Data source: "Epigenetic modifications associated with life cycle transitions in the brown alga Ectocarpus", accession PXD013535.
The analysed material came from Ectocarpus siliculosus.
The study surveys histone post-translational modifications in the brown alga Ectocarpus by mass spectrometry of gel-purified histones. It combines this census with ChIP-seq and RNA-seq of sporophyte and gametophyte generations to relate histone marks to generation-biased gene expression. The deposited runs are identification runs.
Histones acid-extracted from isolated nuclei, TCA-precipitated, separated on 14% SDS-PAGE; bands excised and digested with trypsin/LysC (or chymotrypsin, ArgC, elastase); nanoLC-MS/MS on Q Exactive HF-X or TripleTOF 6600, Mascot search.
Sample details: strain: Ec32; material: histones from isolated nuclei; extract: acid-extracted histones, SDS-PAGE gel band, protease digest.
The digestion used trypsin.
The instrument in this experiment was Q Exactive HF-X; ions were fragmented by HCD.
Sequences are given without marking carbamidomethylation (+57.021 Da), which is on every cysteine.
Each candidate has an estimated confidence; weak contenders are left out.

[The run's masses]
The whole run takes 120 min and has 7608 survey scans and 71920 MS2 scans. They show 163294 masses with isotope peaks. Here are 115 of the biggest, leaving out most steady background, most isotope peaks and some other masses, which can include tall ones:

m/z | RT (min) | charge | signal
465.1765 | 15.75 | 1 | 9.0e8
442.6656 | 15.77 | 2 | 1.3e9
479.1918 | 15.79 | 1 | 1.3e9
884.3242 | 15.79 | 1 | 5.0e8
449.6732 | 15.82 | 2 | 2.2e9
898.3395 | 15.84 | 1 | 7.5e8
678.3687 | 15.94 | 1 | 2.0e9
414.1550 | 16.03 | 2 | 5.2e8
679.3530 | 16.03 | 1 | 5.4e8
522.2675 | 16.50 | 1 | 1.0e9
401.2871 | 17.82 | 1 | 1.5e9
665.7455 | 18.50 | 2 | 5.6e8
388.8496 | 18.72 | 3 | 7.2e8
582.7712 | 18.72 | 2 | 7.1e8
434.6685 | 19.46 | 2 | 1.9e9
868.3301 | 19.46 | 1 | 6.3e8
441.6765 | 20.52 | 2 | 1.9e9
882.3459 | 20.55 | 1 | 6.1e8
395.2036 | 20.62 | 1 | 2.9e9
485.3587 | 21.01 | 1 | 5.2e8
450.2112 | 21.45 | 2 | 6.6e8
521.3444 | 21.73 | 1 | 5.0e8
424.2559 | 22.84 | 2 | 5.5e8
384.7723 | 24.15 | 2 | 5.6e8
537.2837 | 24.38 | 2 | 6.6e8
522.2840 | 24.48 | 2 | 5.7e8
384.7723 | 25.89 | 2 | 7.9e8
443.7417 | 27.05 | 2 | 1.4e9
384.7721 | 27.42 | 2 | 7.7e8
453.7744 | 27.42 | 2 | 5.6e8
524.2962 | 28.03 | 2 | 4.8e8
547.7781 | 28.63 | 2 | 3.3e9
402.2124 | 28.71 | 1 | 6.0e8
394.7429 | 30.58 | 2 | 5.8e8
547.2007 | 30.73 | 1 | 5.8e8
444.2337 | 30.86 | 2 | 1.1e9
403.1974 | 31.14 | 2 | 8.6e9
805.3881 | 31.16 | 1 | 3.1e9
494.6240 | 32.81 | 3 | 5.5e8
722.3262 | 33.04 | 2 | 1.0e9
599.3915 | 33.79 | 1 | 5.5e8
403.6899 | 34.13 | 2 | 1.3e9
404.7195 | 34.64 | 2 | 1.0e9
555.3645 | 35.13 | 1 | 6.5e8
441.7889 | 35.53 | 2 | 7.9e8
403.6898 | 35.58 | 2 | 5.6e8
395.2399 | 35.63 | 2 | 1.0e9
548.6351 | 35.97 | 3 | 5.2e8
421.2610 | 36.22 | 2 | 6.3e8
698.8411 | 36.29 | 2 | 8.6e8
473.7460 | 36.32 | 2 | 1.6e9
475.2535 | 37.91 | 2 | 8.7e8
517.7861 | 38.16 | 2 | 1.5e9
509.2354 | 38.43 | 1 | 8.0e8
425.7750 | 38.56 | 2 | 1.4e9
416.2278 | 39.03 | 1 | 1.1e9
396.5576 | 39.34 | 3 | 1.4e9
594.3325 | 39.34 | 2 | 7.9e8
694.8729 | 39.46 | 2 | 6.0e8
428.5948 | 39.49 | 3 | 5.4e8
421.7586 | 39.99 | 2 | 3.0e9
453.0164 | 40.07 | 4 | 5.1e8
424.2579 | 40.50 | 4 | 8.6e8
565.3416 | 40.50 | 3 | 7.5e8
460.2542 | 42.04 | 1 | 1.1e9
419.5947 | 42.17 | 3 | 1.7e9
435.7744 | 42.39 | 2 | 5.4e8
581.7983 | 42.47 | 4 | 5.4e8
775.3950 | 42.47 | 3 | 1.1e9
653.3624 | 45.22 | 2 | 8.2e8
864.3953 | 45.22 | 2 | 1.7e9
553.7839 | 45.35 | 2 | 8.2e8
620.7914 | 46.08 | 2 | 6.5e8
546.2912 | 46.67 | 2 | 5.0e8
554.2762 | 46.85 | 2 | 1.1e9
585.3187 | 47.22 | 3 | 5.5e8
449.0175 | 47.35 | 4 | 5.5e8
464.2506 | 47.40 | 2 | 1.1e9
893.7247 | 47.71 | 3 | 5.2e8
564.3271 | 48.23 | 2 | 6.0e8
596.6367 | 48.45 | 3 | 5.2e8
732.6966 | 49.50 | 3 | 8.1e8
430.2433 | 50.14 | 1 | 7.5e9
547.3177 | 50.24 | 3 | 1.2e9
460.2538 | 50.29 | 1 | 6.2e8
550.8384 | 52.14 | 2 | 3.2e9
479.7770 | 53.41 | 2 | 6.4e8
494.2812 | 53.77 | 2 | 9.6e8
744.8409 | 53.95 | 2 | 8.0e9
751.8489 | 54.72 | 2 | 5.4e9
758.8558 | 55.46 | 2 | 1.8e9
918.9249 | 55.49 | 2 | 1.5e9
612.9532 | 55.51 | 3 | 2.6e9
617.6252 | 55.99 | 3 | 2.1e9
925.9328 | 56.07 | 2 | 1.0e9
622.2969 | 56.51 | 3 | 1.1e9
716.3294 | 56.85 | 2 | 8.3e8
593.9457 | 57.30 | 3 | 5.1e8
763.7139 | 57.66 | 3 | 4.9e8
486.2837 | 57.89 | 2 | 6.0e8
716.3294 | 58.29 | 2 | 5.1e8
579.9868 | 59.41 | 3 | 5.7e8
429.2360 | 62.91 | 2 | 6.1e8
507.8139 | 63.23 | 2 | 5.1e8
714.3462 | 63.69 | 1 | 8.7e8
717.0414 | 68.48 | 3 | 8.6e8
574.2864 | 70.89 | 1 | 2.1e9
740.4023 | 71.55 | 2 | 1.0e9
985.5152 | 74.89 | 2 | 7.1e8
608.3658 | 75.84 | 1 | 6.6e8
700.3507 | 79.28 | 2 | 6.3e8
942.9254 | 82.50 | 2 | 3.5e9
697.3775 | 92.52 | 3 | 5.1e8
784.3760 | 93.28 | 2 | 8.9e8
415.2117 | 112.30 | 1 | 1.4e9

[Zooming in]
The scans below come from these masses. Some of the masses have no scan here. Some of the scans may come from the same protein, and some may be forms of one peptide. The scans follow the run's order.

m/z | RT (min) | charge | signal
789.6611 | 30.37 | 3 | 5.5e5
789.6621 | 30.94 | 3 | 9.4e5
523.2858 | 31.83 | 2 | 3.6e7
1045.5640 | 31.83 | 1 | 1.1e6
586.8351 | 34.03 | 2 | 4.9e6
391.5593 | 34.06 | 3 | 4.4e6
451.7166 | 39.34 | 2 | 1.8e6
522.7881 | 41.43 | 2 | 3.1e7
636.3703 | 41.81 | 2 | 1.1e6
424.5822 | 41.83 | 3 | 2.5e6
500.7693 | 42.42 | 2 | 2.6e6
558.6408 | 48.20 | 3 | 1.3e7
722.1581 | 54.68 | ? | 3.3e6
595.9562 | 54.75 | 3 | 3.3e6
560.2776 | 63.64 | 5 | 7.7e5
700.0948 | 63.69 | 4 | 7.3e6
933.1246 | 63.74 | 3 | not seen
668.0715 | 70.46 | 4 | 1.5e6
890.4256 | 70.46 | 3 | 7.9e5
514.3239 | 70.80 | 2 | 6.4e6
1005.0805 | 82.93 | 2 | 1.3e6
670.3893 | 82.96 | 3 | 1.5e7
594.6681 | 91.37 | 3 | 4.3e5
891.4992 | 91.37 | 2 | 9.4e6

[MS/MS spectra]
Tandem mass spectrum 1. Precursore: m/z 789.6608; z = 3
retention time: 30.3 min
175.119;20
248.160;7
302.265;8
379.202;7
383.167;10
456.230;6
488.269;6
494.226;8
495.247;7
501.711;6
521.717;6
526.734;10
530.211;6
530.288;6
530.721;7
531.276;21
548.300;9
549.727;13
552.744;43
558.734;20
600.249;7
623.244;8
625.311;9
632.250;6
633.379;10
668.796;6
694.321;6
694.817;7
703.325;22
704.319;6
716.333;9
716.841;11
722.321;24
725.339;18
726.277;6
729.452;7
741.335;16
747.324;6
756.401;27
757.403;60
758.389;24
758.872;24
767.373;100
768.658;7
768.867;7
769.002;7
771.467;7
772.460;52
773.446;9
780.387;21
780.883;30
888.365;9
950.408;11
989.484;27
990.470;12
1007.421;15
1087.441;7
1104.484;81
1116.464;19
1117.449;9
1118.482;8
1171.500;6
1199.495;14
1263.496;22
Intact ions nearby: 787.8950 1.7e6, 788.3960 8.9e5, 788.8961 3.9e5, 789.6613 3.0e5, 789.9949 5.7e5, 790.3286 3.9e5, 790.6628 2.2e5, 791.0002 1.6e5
Hits:
- RGGGQGGGGGM[+15.9949]GGGGM[+15.9949]PGGGNPMDMTK [90%]
Protein: FtsH protease (FTSH, D8LBE1)
Peak annotations:
- y2, 248.160
- y3, 379.202
- int PGGGN, 383.167
- b5, 456.230
- y4, 494.226
- b6-H2O, 495.247
- b13²⁺, 501.711
- b14-NH3²⁺, 521.717
- b15-H2O²⁺, 549.727
- y11²⁺, 552.744
- b15²⁺, 558.734
- b16-H2O²⁺, 623.244
- b16²⁺, 632.250
- y6-H2O, 704.319
- y6, 722.321
- b10, 741.335
- b11, 888.365
- y9, 950.408
- y10, 1007.421
- y11-NH3, 1087.441
- y11, 1104.484
- b15, 1116.464
- b16-CH4SO, 1199.495
- b16, 1263.496

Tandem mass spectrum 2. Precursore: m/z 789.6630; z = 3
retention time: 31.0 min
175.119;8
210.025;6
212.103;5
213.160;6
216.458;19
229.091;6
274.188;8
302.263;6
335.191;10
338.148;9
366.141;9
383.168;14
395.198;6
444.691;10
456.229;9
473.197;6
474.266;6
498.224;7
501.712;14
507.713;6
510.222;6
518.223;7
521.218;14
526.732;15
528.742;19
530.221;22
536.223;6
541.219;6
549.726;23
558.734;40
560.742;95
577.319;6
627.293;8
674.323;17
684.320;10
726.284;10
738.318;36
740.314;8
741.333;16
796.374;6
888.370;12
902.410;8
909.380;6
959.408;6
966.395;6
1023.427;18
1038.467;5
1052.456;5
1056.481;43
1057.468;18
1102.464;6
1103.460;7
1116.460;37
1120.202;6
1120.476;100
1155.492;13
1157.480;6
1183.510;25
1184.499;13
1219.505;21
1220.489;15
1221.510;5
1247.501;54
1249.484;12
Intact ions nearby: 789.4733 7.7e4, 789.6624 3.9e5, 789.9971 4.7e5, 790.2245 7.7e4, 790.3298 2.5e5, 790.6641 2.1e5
Same precursor as scan 1. A modification may sit on another residue here, which would move the fragments between the two sites. Recurring here: that scan's b5, b10, b11, b13²⁺, b15 and b15²⁺.
Hits:
- RGGGQGGGGGM[+15.9949]GGGGMPGGGNPMDM[+15.9949]TK [98%]
Protein: FtsH protease (FTSH, D8LBE1)
Peak annotations:
- int NP, 212.103
- int GGN, 229.091
- int PGGGN, 383.168
- y3, 395.198
- b11²⁺, 444.691
- b5, 456.229
- b12²⁺, 473.197
- b13²⁺, 501.712
- y4, 510.222
- b14-H2O²⁺, 521.218
- y11-CH4SO²⁺, 528.742
- b14²⁺, 530.221
- b15-H2O²⁺, 549.726
- b15²⁺, 558.734
- y11²⁺, 560.742
- b8, 627.293
- y6-CH4SO, 674.323
- b9, 684.320
- y6, 738.318
- y16²⁺, 740.314
- b10, 741.333
- b11, 888.370
- y9-CH4SO, 902.410
- y8, 909.380
- y9, 966.395
- y10, 1023.427
- b15-CH4SO, 1052.456
- y11-CH4SO, 1056.481
- y11-H2O, 1102.464
- y11-NH3, 1103.460
- b15, 1116.460
- y11, 1120.476
- b16-CH4SO, 1183.510
- a16, 1219.505
- b16, 1247.501

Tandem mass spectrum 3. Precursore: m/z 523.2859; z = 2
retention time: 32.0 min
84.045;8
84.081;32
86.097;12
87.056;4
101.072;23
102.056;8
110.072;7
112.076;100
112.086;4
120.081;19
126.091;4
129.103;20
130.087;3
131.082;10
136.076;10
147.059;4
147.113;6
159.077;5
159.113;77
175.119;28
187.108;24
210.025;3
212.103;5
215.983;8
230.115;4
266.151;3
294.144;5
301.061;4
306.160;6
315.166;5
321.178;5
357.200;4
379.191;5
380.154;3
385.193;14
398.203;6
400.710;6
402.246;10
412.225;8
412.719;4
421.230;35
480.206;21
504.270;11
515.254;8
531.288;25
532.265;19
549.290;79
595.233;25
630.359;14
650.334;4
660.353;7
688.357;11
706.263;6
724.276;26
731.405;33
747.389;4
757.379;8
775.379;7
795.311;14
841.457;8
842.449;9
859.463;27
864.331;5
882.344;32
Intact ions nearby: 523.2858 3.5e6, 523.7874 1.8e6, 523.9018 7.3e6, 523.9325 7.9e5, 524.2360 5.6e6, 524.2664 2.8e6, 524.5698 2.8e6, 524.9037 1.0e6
Hits:
- SVQTVENIR [99%]
Protein: FtsH protease (FTSH, D8LBE1)
Peak annotations:
- imm. E-H2O, 84.045
- imm. L/I, 86.097
- imm. N, 87.056
- imm. Q, 101.072
- imm. E, 102.056
- imm. R-NH3, 112.086
- a2, 159.113
- y1, 175.119
- b2, 187.108
- y4²⁺, 266.151
- b3, 315.166
- y6-H2O²⁺, 357.200
- b4-H2O, 398.203
- y3, 402.246
- y7-H2O²⁺, 421.230
- y4, 531.288
- y5, 630.359
- y6, 731.405
- y7-H2O, 841.457
- y7, 859.463

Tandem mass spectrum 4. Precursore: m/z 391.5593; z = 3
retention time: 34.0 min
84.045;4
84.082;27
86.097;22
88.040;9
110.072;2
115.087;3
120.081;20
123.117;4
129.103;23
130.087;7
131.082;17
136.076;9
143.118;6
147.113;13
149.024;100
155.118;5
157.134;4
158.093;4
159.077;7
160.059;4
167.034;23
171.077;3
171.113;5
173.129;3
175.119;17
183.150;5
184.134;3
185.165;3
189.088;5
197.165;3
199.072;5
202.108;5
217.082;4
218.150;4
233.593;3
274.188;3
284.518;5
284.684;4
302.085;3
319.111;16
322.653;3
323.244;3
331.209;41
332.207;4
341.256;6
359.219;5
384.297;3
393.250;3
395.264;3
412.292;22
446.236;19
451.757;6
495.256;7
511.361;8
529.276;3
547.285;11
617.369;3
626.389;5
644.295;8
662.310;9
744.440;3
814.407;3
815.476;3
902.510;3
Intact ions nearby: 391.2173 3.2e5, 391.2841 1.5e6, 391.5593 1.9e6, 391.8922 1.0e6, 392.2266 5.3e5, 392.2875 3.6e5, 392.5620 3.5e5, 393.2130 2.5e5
Hits:
- KLVAVDTDGVR [99%]
Protein: FtsH protease (FTSH, D8LBE1)
Peak annotations:
- imm. K-NH3, 84.082
- imm. L/I, 86.097
- imm. D, 88.040
- y1-NH3, 158.093
- y1, 175.119
- y2, 274.188
- y6-H2O²⁺, 322.653
- b3-H2O, 323.244
- y3, 331.209
- b3, 341.256
- a4, 384.297
- b4-NH3, 395.264
- b4, 412.292
- y4, 446.236
- b5, 511.361
- y5-H2O, 529.276
- y5, 547.285
- b6, 626.389
- y6-H2O, 644.295
- y6, 662.310
- y8-H2O, 814.407

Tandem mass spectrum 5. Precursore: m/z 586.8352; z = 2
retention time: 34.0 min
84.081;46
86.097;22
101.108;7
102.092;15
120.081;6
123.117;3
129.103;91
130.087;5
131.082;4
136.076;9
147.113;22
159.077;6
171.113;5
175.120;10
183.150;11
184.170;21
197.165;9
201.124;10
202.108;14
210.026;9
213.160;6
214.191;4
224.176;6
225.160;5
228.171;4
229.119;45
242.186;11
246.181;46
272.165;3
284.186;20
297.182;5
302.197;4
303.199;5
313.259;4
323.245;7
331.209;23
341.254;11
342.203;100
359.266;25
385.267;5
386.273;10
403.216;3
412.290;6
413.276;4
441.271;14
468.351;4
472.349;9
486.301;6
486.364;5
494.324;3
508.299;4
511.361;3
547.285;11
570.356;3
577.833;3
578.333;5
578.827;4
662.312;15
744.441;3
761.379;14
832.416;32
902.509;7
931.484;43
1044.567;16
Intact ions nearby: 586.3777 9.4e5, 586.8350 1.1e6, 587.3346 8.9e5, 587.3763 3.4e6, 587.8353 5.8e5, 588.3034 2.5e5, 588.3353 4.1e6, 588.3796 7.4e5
The same neutral mass as scan 4, at another charge and at about the same time. Shared peaks include that scan's b3, b4, b5, y1, y3, y5 and y6.
Hits:
- KLVAVDTDGVR [99%]
Protein: FtsH protease (FTSH, D8LBE1)
Peak annotations:
- imm. K-NH3, 84.081
- imm. L/I, 86.097
- a1, 101.108
- y1, 175.120
- a2, 214.191
- b2-H2O, 224.176
- b2-NH3, 225.160
- b2, 242.186
- a3, 313.259
- b3-H2O, 323.245
- y3, 331.209
- b3, 341.254
- b4, 412.290
- b5, 511.361
- y5, 547.285
- prec-H2O²⁺, 577.833
- y6, 662.312
- y7, 761.379
- y8, 832.416
- y9, 931.484
- y10, 1044.567

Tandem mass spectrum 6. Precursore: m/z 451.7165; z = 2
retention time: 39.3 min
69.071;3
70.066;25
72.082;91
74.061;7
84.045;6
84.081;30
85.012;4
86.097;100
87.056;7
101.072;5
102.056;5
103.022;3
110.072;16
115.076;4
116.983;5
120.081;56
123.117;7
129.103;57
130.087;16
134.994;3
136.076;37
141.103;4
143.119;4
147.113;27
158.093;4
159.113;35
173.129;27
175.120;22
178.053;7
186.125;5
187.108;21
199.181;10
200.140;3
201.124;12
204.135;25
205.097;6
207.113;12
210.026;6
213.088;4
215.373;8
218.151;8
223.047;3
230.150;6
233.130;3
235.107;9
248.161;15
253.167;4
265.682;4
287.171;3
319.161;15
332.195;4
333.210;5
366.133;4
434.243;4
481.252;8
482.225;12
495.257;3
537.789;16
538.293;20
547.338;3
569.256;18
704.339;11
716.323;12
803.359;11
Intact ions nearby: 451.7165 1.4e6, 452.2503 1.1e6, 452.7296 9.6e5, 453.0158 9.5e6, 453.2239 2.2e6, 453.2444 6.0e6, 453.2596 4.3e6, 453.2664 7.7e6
Hits:
- VSFSYDGK [99%]
Protein: FtsH protease (FTSH, D8LBE1)
Peak annotations:
- imm. V, 72.082
- imm. K-NH3, 84.081
- imm. F, 120.081
- y1-H2O, 129.103
- y1-NH3, 130.087
- imm. Y, 136.076
- y1, 147.113
- a2, 159.113
- y2-H2O, 186.125
- b2, 187.108
- y2, 204.135
- int SF-CO, 207.113
- int SF, 235.107
- y3, 319.161
- y4, 482.225
- y5, 569.256
- y6, 716.323
- y7, 803.359

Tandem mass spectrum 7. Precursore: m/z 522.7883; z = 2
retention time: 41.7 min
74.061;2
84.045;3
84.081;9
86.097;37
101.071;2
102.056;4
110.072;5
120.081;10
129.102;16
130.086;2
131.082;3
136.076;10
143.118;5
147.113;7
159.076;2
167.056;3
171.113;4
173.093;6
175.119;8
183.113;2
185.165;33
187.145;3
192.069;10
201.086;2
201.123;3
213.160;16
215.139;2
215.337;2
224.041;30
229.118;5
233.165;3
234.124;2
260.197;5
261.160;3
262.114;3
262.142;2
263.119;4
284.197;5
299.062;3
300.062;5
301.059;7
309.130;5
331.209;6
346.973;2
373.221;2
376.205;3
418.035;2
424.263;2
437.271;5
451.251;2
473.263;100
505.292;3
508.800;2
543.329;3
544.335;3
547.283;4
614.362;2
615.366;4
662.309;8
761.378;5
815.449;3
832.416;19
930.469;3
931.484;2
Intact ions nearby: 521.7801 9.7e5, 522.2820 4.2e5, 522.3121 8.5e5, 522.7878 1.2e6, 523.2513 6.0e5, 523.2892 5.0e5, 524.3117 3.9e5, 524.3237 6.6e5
Relative to scan 5, this peptide measures about 128.09 Da lighter. Recurring here: that scan's y1, y3, y5, y6, y7, y8 and y9. Moved by the same mass: that scan's b3 to 213.160 (b2 here), b4 to 284.197 (b3 here).
Hits:
- LVAVDTDGVR [99%]
Protein: FtsH protease (FTSH, D8LBE1)
Peak annotations:
- imm. T, 74.061
- imm. L/I, 86.097
- y1, 175.119
- a2, 185.165
- b2, 213.160
- b3, 284.197
- y3, 331.209
- y5, 547.283
- y6, 662.309
- y7, 761.378
- y8, 832.416
- y9, 931.484

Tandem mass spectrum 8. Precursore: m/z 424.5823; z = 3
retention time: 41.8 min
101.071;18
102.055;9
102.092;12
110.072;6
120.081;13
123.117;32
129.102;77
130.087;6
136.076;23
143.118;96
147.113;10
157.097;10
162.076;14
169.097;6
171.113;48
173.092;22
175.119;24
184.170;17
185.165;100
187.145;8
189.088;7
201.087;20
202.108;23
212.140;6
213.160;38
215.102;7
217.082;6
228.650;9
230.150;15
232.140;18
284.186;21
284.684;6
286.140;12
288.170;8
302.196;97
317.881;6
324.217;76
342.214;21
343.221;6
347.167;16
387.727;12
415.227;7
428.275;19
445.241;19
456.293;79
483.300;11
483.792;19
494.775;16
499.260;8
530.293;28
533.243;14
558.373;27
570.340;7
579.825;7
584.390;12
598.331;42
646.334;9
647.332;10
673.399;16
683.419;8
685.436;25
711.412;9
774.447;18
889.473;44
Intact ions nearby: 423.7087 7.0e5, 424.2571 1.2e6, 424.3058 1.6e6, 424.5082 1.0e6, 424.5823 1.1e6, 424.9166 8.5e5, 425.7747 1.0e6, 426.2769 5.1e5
Compared with scan 7, the neutral mass is about 227.16 Da heavier. Recurring here: that scan's b2. Moved by the same mass: that scan's y3 to 558.373 (y5 here), y5 to 774.447 (y7 here), y6 to 889.473 (y8 here).
Hits:
- LVAVDTDGVRVK [99%]
Protein: FtsH protease (FTSH, D8LBE1)
Peak annotations:
- y1-H2O, 129.102
- y1-NH3, 130.087
- y1, 147.113
- a2, 185.165
- b2, 213.160
- int AVD, 286.140
- y7²⁺, 387.727
- y8²⁺, 445.241
- y9²⁺, 494.775
- y10²⁺, 530.293
- y5, 558.373
- y11²⁺, 579.825
- y6, 673.399
- y7, 774.447
- y8, 889.473
Another precursor seems to contribute: VLRDNIQGITKPAIR (4+, m/z 424.26): y1 175.119, y4 456.293, y5 584.390, b5 598.331, y6 685.436, b6 711.412

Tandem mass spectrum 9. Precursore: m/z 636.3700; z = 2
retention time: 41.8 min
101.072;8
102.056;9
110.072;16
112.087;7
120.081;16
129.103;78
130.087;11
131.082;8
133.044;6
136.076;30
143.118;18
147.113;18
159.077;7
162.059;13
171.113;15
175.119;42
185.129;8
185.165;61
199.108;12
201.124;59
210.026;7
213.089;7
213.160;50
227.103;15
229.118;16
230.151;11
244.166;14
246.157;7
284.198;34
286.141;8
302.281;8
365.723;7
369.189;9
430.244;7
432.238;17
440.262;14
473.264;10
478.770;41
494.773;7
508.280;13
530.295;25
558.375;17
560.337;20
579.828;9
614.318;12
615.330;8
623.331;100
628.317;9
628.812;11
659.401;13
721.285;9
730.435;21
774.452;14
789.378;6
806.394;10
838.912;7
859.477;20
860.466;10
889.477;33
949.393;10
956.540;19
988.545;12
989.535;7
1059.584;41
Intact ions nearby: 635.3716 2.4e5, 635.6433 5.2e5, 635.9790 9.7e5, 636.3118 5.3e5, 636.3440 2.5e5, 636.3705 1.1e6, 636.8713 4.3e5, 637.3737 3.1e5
Same neutral mass as scan 8, at another charge and at about the same time. Recurring here: that scan's b2, y1, y5, y7, y8, y9²⁺, y10²⁺ and y11²⁺.
Hits:
- LVAVDTDGVRVK [99%]
Protein: FtsH protease (FTSH, D8LBE1)
Peak annotations:
- imm. R-NH3, 112.087
- y1-H2O, 129.103
- y1-NH3, 130.087
- y1, 147.113
- a2, 185.165
- b2, 213.160
- b3, 284.198
- int AVD, 286.141
- y9²⁺, 494.773
- y10²⁺, 530.295
- y5, 558.375
- y11²⁺, 579.828
- y7, 774.452
- y8, 889.477
- y9, 988.545
- y10, 1059.584
Another precursor seems to contribute: DLTKDM[+15.9949]NDPEAVKWAR (3+, m/z 635.64): y1 175.119, b2 229.118, y2 246.157, y3 432.238, y5 659.401, y6 730.435, y7 859.477, b8 949.393, y8 956.540

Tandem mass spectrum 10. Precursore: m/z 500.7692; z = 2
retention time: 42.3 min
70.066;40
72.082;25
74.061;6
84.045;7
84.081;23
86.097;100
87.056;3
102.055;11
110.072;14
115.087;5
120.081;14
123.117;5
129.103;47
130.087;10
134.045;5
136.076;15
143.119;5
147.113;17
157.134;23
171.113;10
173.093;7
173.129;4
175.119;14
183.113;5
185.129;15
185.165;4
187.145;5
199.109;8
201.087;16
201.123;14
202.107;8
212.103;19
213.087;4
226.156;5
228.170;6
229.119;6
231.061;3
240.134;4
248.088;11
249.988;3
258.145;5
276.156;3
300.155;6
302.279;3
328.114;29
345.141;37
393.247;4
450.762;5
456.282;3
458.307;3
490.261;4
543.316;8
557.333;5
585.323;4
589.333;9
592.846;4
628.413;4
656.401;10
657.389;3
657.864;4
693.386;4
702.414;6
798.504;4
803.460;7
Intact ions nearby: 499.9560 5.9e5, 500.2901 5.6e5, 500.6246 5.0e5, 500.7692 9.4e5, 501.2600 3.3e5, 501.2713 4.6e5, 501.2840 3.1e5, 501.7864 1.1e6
Hits:
- VKLDSIPND [99%]
Protein: FtsH protease (FTSH, D8LBE1)
Peak annotations:
- imm. P, 70.066
- imm. V, 72.082
- imm. K-NH3, 84.081
- imm. L/I, 86.097
- imm. N, 87.056
- y1, 134.045
- b2, 228.170
- y2-NH3, 231.061
- y2, 248.088
- y3-NH3, 328.114
- y3, 345.141
- b4, 456.282
- b5, 543.316
- b6, 656.401

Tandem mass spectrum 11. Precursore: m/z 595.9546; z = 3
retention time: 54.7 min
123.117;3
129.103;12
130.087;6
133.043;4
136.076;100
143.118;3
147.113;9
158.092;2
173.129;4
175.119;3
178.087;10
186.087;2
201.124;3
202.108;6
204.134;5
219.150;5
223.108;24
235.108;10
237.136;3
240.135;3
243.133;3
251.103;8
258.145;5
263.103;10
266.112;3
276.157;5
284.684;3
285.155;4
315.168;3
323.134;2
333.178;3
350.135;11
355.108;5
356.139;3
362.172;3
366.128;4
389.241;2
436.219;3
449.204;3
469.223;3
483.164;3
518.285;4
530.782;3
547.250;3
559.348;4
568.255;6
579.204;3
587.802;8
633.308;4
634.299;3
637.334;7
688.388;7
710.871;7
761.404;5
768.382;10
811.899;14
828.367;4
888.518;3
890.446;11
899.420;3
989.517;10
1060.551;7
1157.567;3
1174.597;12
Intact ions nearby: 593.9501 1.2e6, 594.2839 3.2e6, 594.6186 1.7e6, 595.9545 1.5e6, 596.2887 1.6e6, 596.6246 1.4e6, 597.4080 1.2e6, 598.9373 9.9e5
Hits:
- YSDFVNAVEKDEIEK [99%]
Protein: FtsH protease (FTSH, D8LBE1)
Peak annotations:
- y1-H2O, 129.103
- y1-NH3, 130.087
- imm. Y, 136.076
- y1, 147.113
- int NA-CO, 158.092
- int NA, 186.087
- a2, 223.108
- int DF-CO, 235.108
- int EI, 243.133
- b2, 251.103
- y2-H2O, 258.145
- int DF, 263.103
- y2, 276.157
- int VNA, 285.155
- int SDF, 350.135
- int DFV, 362.172
- b3, 366.128
- y3, 389.241
- int SDFV, 449.204
- y4, 518.285
- y9²⁺, 530.782
- y10²⁺, 587.802
- y5, 633.308
- y11²⁺, 637.334
- y12²⁺, 710.871
- y6, 761.404
- y13²⁺, 768.382
- y14²⁺, 811.899
- y7, 890.446
- y8, 989.517
- y9, 1060.551
- y10-NH3, 1157.567
- y10, 1174.597
Another precursor seems to contribute: MSHISTGGGASLELLEGK (3+, m/z 596.31): y2 204.134, y3 333.178, b3 356.139, b4 469.223, y5 559.348, y6 688.388, b9 828.367

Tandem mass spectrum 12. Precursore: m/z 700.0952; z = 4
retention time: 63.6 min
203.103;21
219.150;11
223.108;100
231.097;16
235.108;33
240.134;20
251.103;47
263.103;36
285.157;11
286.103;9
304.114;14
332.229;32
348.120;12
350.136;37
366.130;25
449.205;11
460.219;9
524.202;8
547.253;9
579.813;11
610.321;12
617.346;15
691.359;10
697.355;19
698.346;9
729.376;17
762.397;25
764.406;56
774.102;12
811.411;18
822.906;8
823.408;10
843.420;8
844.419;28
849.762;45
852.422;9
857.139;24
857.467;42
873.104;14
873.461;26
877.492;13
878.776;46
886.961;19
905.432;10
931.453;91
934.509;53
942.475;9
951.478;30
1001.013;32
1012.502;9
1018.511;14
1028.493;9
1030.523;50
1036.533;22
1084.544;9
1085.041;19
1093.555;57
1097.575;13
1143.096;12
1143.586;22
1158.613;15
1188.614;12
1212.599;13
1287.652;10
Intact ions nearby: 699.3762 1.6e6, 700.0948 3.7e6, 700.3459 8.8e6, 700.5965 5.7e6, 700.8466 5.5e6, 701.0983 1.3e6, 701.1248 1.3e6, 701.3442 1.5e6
Compared with scan 11, this peptide measures about 1011.51 Da heavier. Recurring here: that scan's b2 and b3. Shifted by that mass, divided by the ion's charge: scan 11's y1 to 1158.613 (y10 here), y2 to 1287.652 (y11 here), y9²⁺ to 1036.533 (y18²⁺ here), y10²⁺ to 1093.555 (y19²⁺ here), y11²⁺ to 1143.096 (y20²⁺ here).
Hits:
- YSDFVNAVEKDEIEKVSFSYDGKK [99%]
Protein: FtsH protease (FTSH, D8LBE1)
Peak annotations:
- a2, 223.108
- int SF, 235.108
- b2, 251.103
- int DF, 263.103
- int VNA, 285.157
- y3, 332.229
- b3-H2O, 348.120
- int SDF, 350.136
- b3, 366.130
- int SDFV, 449.205
- y10²⁺, 579.813
- y5, 610.321
- y18³⁺, 691.359
- y6, 697.355
- y19³⁺, 729.376
- y20³⁺, 762.397
- y21³⁺, 811.411
- y14²⁺, 822.906
- y14²⁺ isotope, 823.408
- y7, 844.419
- y22³⁺, 849.762
- y23³⁺, 878.776
- y15²⁺, 886.961
- y8, 931.453
- y16-H2O²⁺, 942.475
- y16²⁺, 951.478
- y17²⁺, 1001.013
- y9-H2O, 1012.502
- y9, 1030.523
- y18²⁺, 1036.533
- y19-H2O²⁺, 1084.544
- y19-NH3²⁺, 1085.041
- y19²⁺, 1093.555
- y20²⁺, 1143.096
- y10, 1158.613
- y11, 1287.652

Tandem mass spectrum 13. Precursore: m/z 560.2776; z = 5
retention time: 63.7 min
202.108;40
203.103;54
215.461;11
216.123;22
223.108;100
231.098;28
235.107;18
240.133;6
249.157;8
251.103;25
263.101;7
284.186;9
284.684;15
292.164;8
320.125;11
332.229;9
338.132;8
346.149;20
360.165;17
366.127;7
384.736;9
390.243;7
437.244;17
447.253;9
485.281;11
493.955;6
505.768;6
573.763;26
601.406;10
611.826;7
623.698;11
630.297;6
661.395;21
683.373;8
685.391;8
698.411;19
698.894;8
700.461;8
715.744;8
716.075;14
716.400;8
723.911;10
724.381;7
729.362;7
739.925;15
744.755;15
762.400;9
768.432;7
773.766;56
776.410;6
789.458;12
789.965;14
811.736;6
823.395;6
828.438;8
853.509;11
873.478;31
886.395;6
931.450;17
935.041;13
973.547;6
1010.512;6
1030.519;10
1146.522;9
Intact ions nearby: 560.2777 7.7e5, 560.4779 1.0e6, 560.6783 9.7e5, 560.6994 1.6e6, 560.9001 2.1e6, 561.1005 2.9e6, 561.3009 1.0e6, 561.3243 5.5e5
The same neutral mass as scan 12, in a different charge state and at about the same time. Shared peaks include scan 12's b2, b3, y3, y8, y9, y19³⁺ and y20³⁺.
Hits:
- YSDFVNAVEKDEIEKVSFSYDGKK [90%]
Protein: FtsH protease (FTSH, D8LBE1)
Peak annotations:
- a2, 223.108
- b2, 251.103
- y3, 332.229
- a3, 338.132
- b3, 366.127
- y4, 447.253
- y19³⁺, 729.362
- y20³⁺, 762.400
- y8, 931.450
- y9, 1030.519

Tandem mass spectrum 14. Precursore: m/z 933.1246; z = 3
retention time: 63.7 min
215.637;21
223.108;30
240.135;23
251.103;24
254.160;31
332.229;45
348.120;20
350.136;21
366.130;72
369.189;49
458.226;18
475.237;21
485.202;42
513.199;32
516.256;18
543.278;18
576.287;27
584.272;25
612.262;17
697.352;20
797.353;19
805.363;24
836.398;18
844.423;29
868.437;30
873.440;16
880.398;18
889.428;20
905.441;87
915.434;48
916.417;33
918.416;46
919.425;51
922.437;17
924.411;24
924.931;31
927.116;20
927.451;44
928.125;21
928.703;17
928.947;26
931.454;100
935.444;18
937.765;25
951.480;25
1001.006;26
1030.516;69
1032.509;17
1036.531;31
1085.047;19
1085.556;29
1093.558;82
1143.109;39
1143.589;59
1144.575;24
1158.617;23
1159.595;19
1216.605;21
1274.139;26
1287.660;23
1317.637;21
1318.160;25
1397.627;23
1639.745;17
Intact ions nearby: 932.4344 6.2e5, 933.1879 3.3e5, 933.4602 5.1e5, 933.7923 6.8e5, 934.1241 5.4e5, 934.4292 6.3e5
The same neutral mass as scan 12, at another charge and at about the same time. Recurring here: that scan's y8, y9, y10, y11, y16²⁺, y17²⁺, y18²⁺ and y19²⁺.
Hits:
- YSDFVNAVEKDEIEKVSFSYDGKK [99%]
Protein: FtsH protease (FTSH, D8LBE1)
Peak annotations:
- a2, 223.108
- b2, 251.103
- y3, 332.229
- b3-H2O, 348.120
- int SDF, 350.136
- b3, 366.130
- a4, 485.202
- b4, 513.199
- a5, 584.272
- b5, 612.262
- y6, 697.352
- b7, 797.353
- y7, 844.423
- prec-H2O³⁺, 927.116
- prec-NH3³⁺, 927.451
- y8, 931.454
- y16²⁺, 951.480
- y17²⁺, 1001.006
- y9, 1030.516
- y18²⁺, 1036.531
- y19-NH3²⁺, 1085.047
- y19-NH3²⁺ isotope, 1085.556
- y19²⁺, 1093.558
- y10, 1158.617
- y21²⁺, 1216.605
- y22²⁺, 1274.139
- y11, 1287.660
- y23²⁺, 1317.637
- b12, 1397.627
- b14, 1639.745

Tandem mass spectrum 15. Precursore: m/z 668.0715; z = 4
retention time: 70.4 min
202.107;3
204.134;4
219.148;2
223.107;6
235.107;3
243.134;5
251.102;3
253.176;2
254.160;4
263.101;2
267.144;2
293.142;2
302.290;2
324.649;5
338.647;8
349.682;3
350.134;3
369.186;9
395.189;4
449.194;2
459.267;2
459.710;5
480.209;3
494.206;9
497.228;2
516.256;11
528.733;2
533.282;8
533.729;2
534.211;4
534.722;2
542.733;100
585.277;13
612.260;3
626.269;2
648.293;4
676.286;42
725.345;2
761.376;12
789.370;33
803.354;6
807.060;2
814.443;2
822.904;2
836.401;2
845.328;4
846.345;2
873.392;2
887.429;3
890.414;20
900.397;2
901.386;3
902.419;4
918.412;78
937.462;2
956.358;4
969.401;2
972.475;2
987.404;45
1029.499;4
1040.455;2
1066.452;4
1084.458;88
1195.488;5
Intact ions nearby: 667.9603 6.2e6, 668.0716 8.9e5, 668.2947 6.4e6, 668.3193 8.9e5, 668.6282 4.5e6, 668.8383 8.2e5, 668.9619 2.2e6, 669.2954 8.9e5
Against scan 13, the neutral mass is about 128.09 Da lighter. Shared peaks include scan 13's b2. Shifted by that mass: scan 13's y3 to 204.134 (y2 here), y8 to 803.354 (y7 here), y9 to 902.419 (y8 here).
Hits:
- YSDFVNAVEKDEIEKVSFSYDGK [90%]
Protein: FtsH protease (FTSH, D8LBE1)
Peak annotations:
- y2, 204.134
- a2, 223.107
- b2, 251.102
- b5, 612.260
- b11-NH3²⁺, 626.269
- y7, 803.354
- y21³⁺, 807.060
- y14²⁺, 822.904
- y15²⁺, 887.429
- y8, 902.419
- y17²⁺, 972.475
- y18²⁺, 1029.499

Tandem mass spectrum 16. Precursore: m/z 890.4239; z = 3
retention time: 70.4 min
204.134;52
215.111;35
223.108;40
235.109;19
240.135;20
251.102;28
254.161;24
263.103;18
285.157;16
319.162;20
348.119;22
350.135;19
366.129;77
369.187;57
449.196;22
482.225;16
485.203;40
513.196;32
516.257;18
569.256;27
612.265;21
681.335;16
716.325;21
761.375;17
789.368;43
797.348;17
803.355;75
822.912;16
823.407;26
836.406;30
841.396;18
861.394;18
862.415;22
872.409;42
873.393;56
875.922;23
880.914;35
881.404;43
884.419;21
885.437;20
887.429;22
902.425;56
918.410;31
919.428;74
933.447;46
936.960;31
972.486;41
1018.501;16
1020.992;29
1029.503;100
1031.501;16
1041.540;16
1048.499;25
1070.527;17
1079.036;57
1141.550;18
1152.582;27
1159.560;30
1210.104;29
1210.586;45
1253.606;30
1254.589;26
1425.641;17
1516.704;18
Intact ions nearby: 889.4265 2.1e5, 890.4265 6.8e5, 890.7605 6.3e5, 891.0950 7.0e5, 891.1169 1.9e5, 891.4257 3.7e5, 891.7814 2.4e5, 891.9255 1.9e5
Same neutral mass as scan 15, at another charge and at about the same time. Shared peaks include scan 15's b5, y2, y7, y8, y14²⁺, y15²⁺, y17²⁺ and y18²⁺.
Hits:
- YSDFVNAVEKDEIEKVSFSYDGK [99%]
Protein: FtsH protease (FTSH, D8LBE1)
Peak annotations:
- y2, 204.134
- a2, 223.108
- int SF, 235.109
- b2, 251.102
- int DF, 263.103
- int VNA, 285.157
- y3, 319.162
- b3-H2O, 348.119
- int SDF, 350.135
- b3, 366.129
- y4, 482.225
- a4, 485.203
- b4, 513.196
- y5, 569.256
- b5, 612.265
- y6, 716.325
- b7, 797.348
- y7, 803.355
- y14²⁺, 822.912
- y14²⁺ isotope, 823.407
- b15-NH3²⁺, 875.922
- b15²⁺, 884.419
- y15²⁺, 887.429
- y8, 902.425
- y16²⁺, 936.960
- y17²⁺, 972.486
- y18-NH3²⁺, 1020.992
- y18²⁺, 1029.503
- y19-NH3²⁺, 1070.527
- y19²⁺, 1079.036
- y10-H2O, 1141.550
- y20²⁺, 1152.582
- y10, 1159.560
- y22²⁺, 1253.606
- y13, 1516.704

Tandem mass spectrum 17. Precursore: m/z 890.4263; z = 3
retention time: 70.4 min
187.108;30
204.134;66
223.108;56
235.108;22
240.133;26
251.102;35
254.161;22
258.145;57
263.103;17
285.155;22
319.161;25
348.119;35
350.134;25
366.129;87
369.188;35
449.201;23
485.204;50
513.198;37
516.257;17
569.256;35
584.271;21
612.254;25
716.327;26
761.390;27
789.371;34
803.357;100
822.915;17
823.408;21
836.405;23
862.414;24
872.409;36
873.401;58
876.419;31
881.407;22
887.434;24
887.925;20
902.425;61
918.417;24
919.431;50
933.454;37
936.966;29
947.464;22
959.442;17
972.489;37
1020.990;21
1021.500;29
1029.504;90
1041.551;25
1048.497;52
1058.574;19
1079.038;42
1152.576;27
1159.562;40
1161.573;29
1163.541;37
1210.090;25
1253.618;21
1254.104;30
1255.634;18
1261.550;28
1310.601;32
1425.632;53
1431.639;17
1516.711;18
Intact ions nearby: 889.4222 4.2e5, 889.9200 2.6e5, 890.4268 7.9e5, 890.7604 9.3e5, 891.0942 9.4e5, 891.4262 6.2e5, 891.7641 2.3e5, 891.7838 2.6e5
The same neutral mass as scan 15, in a different charge state and at about the same time. Recurring here: scan 15's b2, y2, y7, y8, y14²⁺, y15²⁺, y17²⁺ and y18²⁺.
Hits:
- YSDFVNAVEKDEIEKVSFSYDGK [99%]
Protein: FtsH protease (FTSH, D8LBE1)
Peak annotations:
- y2-NH3, 187.108
- y2, 204.134
- a2, 223.108
- int SF, 235.108
- int EK-H2O, 240.133
- b2, 251.102
- int EK, 258.145
- int DF, 263.103
- int VNA, 285.155
- y3, 319.161
- b3-H2O, 348.119
- int SDF, 350.134
- b3, 366.129
- int SDFV, 449.201
- a4, 485.204
- b4, 513.198
- y5, 569.256
- y6, 716.327
- y7, 803.357
- y14²⁺, 822.915
- y15²⁺, 887.434
- y8, 902.425
- y16²⁺, 936.966
- y17²⁺, 972.489
- y18-NH3²⁺, 1020.990
- y18-NH3²⁺ isotope, 1021.500
- y18²⁺, 1029.504
- y19²⁺, 1079.038
- y20²⁺, 1152.576
- y10, 1159.562
- y21²⁺, 1210.090
- y13, 1516.711

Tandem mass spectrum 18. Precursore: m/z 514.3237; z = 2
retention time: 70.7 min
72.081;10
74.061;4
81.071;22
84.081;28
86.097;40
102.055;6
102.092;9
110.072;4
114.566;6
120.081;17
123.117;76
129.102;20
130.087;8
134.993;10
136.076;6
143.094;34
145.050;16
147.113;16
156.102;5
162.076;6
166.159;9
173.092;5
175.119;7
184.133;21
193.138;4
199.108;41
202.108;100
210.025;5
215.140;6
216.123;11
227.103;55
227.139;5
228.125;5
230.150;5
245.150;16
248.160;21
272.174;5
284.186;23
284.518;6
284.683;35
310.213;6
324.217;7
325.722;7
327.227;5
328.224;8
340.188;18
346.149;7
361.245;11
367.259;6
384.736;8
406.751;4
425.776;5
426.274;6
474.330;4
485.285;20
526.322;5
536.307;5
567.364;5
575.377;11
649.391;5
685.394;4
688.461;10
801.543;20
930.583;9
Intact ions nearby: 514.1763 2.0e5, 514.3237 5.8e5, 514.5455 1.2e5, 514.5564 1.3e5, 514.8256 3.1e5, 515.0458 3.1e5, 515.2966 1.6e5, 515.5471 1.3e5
Hits:
- PELLTILTK [99%]
Protein: FtsH protease (FTSH, D8LBE1)
Peak annotations:
- imm. T, 74.061
- imm. K-NH3, 84.081
- imm. L/I, 86.097
- imm. E, 102.055
- y1-H2O, 129.102
- y1-NH3, 130.087
- y1, 147.113
- a2, 199.108
- b2, 227.103
- y2-H2O, 230.150
- y2, 248.160
- int LLT-H2O, 310.213
- int LLT, 328.224
- b3, 340.188
- y3, 361.245
- y4, 474.330
- b5-H2O, 536.307
- y5, 575.377
- b6-H2O, 649.391
- y6, 688.461
- y7, 801.543
- y8, 930.583

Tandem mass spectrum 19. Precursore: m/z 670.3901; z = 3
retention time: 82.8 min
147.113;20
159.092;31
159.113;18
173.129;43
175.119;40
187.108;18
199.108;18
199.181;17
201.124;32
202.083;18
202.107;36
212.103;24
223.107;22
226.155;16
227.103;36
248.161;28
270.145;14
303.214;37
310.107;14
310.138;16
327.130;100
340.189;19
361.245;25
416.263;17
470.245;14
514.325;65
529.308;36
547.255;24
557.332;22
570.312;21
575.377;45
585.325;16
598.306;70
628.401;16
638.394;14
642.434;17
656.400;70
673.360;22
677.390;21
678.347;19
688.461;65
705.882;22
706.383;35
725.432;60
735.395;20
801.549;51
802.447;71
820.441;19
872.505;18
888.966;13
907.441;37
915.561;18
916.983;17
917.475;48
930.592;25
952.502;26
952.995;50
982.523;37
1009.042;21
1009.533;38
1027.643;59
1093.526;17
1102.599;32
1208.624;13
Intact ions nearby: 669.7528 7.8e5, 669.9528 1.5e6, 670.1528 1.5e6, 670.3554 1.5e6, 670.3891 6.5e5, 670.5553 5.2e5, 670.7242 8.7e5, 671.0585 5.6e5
Compared with scan 18, this peptide measures about 981.52 Da heavier. Recurring here: scan 18's y1, y2, y3, y5, y6, y7 and y8. Moved by the same mass: scan 18's b2 to 1208.624 (b11 here).
Hits:
- VKLDSIPNDPELLTILTK [99%]
Protein: FtsH protease (FTSH, D8LBE1)
Peak annotations:
- y1, 147.113
- y2, 248.161
- int PND, 327.130
- int PEL, 340.189
- y3, 361.245
- y9²⁺, 514.325
- y5, 575.377
- a6, 628.401
- b6-H2O, 638.394
- b6, 656.400
- y12²⁺, 677.390
- y6, 688.461
- y7, 801.549
- b16-H2O²⁺, 872.505
- y8, 930.592
- b9, 982.523
- y9, 1027.643
- b11, 1208.624

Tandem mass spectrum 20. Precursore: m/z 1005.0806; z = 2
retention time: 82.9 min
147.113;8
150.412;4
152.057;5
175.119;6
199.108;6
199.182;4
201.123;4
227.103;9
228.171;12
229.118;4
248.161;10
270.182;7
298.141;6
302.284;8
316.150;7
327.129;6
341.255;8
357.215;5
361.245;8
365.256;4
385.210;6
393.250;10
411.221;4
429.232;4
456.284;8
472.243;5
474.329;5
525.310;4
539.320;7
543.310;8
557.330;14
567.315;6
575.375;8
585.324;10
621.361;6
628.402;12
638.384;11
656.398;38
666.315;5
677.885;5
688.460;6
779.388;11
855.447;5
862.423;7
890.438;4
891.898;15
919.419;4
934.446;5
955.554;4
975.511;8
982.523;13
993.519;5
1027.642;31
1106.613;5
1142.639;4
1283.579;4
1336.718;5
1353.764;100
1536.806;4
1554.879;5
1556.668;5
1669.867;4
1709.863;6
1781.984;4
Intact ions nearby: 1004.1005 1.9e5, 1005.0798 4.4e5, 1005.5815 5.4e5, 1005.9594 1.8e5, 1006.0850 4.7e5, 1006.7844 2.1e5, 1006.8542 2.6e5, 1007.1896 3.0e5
Same neutral mass as scan 19, at another charge and at about the same time. Recurring here: scan 19's b6, b9, y1, y2, y3, y5, y6 and y9.
Hits:
- VKLDSIPNDPELLTILTK [99%]
Protein: FtsH protease (FTSH, D8LBE1)
Peak annotations:
- y1, 147.113
- int PE-CO, 199.108
- int SI, 201.123
- int PE, 227.103
- b2, 228.171
- int LD, 229.118
- y2, 248.161
- int LDS-H2O, 298.141
- int LDS, 316.150
- int PND, 327.129
- b3, 341.255
- int KLD, 357.215
- y3, 361.245
- int LDSI, 429.232
- b4, 456.284
- y4, 474.329
- b5-H2O, 525.310
- b5, 543.310
- y5, 575.375
- a6, 628.402
- b6-H2O, 638.384
- b6, 656.398
- int PNDPEL, 666.315
- y6, 688.460
- y17²⁺, 955.554
- b9, 982.523
- y9, 1027.642
- y12, 1353.764
- y16, 1781.984

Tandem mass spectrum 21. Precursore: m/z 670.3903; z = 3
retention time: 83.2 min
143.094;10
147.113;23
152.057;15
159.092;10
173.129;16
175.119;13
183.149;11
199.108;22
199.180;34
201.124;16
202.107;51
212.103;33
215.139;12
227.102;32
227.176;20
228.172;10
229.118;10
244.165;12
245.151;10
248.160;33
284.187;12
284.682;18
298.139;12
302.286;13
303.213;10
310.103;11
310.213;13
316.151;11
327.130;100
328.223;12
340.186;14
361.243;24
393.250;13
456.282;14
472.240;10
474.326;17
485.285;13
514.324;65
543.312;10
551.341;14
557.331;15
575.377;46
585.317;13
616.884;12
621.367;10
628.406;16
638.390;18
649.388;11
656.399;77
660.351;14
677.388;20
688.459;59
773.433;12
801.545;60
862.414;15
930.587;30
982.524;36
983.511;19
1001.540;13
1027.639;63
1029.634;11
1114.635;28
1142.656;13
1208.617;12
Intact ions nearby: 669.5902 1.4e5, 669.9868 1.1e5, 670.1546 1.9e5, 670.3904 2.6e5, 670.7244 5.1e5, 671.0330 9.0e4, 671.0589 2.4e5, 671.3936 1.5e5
Same precursor as scan 19 and at about the same time. The peaks in common include scan 19's y3, y5, y6, y7, y8, y9, y9²⁺ and y12²⁺.
Hits:
- VKLDSIPNDPELLTILTK [99%]
Protein: FtsH protease (FTSH, D8LBE1)
Peak annotations:
- y1, 147.113
- int SI-CO, 173.129
- int PE-CO, 199.108
- int LL-CO, 199.180
- int SI, 201.124
- int PN, 212.103
- int LT, 215.139
- int PE, 227.102
- int LL, 227.176
- b2, 228.172
- int LD, 229.118
- y2, 248.160
- int LDS-H2O, 298.139
- int LLT-H2O, 310.213
- int LDS, 316.151
- int PND, 327.130
- int LLT, 328.223
- int PEL, 340.186
- y3, 361.243
- b4, 456.282
- y4, 474.326
- y9²⁺, 514.324
- b5, 543.312
- y5, 575.377
- a6, 628.406
- b6-H2O, 638.390
- b6, 656.399
- y12²⁺, 677.388
- y6, 688.459
- y7, 801.545
- y8, 930.587
- b9, 982.524
- y9, 1027.639
- y10, 1142.656
- b11, 1208.617

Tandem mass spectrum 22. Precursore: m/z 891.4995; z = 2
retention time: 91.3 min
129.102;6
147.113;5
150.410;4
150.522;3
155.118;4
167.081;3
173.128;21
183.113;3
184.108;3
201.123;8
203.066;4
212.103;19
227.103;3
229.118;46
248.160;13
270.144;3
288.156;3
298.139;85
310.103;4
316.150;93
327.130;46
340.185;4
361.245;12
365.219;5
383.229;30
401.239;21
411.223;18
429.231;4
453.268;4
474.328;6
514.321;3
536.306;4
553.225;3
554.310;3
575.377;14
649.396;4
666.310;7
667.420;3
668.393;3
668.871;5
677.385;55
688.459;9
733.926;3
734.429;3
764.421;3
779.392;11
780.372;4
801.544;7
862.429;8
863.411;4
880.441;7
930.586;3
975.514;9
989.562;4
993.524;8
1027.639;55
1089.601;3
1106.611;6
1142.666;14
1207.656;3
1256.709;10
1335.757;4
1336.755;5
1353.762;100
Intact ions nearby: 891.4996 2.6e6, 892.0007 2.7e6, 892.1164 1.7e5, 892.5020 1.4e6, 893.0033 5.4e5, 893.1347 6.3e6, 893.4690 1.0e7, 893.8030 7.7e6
Compared with scan 20, this peptide measures about 227.16 Da lighter. Recurring here: that scan's y1, y2, y3, y4, y5, y6, y9 and y12. Shifted by that mass: scan 20's b4 to 229.118 (b2 here), b5 to 316.150 (b3 here), b6 to 429.231 (b4 here).
Hits:
- LDSIPNDPELLTILTK [99%]
Protein: FtsH protease (FTSH, D8LBE1)
Peak annotations:
- y1-H2O, 129.102
- y1, 147.113
- int PN-CO, 184.108
- a2, 201.123
- int DS, 203.066
- int PN, 212.103
- int PE, 227.103
- b2, 229.118
- y2, 248.160
- a3, 288.156
- b3-H2O, 298.139
- b3, 316.150
- int PND, 327.130
- int PEL, 340.185
- y3, 361.245
- a4, 401.239
- b4-H2O, 411.223
- b4, 429.231
- int PELL, 453.268
- y4, 474.328
- y9²⁺, 514.321
- int PNDPE, 553.225
- y5, 575.377
- int PNDPEL, 666.310
- y12-NH3²⁺, 668.871
- y12²⁺, 677.385
- y6, 688.459
- y13²⁺, 733.926
- y13²⁺ isotope, 734.429
- y7, 801.544
- y8, 930.586
- y9, 1027.639
- y10, 1142.666
- y11, 1256.709
- y12-H2O, 1335.757
- y12-H2O isotope, 1336.755
- y12, 1353.762

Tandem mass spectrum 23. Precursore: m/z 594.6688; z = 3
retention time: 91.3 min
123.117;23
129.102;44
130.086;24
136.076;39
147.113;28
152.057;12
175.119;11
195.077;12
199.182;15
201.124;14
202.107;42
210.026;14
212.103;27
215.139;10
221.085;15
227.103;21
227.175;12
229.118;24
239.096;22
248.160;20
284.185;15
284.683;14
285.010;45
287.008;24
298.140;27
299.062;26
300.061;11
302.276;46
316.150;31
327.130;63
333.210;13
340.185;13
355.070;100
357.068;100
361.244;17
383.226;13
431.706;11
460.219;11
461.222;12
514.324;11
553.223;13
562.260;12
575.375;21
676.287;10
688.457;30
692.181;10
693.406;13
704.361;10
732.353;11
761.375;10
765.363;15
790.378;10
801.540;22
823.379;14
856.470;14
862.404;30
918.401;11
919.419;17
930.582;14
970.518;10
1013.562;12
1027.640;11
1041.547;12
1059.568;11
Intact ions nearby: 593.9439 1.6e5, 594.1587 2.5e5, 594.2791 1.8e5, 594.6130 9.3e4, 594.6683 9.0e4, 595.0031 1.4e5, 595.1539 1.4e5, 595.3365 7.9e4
Same neutral mass as scan 22, at another charge and at about the same time. Shared peaks include that scan's y2, y3, y5, y6, y7, y8, y9 and y9²⁺.
Hits:
- LDSIPNDPELLTILTK [99%]
Protein: FtsH protease (FTSH, D8LBE1)
Peak annotations:
- y1-H2O, 129.102
- y1-NH3, 130.086
- y1, 147.113
- a2, 201.124
- b2, 229.118
- y2, 248.160
- b3-H2O, 298.140
- b3, 316.150
- int PND, 327.130
- int PEL, 340.185
- y3, 361.244
- y9²⁺, 514.324
- int PNDPE, 553.223
- y5, 575.375
- y6, 688.457
- y7, 801.540
- y8, 930.582
- y9, 1027.640

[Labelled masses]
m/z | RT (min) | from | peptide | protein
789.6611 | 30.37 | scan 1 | RGGGQGGGGGM[+15.9949]GGGGM[+15.9949]PGGGNPMDMTK | FTSH
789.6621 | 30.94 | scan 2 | RGGGQGGGGGM[+15.9949]GGGGMPGGGNPMDM[+15.9949]TK | FTSH
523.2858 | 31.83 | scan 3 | SVQTVENIR | FTSH
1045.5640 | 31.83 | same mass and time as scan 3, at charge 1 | SVQTVENIR | FTSH
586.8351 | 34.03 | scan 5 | KLVAVDTDGVR | FTSH
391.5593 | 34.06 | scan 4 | KLVAVDTDGVR | FTSH
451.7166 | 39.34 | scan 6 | VSFSYDGK | FTSH
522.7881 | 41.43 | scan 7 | LVAVDTDGVR | FTSH
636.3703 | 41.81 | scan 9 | LVAVDTDGVRVK | FTSH
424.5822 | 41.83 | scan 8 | LVAVDTDGVRVK | FTSH
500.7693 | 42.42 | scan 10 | VKLDSIPND | FTSH
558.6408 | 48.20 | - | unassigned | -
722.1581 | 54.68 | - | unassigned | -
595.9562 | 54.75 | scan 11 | YSDFVNAVEKDEIEK | FTSH
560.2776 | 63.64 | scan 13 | YSDFVNAVEKDEIEKVSFSYDGKK | FTSH
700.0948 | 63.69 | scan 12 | YSDFVNAVEKDEIEKVSFSYDGKK | FTSH
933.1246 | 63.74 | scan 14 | YSDFVNAVEKDEIEKVSFSYDGKK | FTSH
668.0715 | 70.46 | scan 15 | YSDFVNAVEKDEIEKVSFSYDGK | FTSH
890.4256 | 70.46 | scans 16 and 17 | YSDFVNAVEKDEIEKVSFSYDGK | FTSH
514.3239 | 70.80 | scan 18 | PELLTILTK | FTSH
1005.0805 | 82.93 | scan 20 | VKLDSIPNDPELLTILTK | FTSH
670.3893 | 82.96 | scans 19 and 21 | VKLDSIPNDPELLTILTK | FTSH
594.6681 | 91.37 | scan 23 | LDSIPNDPELLTILTK | FTSH
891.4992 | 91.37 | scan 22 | LDSIPNDPELLTILTK | FTSH

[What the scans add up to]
- Scans 1, 2, 3, 4, 5, 6, 7, 8, 9, 10, 11, 12, 13, 14, 15, 16, 17, 18, 19, 20, 21, 22 and 23: 13 peptides of FtsH protease (FTSH, D8LBE1). These scans cover residues 122-182 and 224-250 of its 738 residues.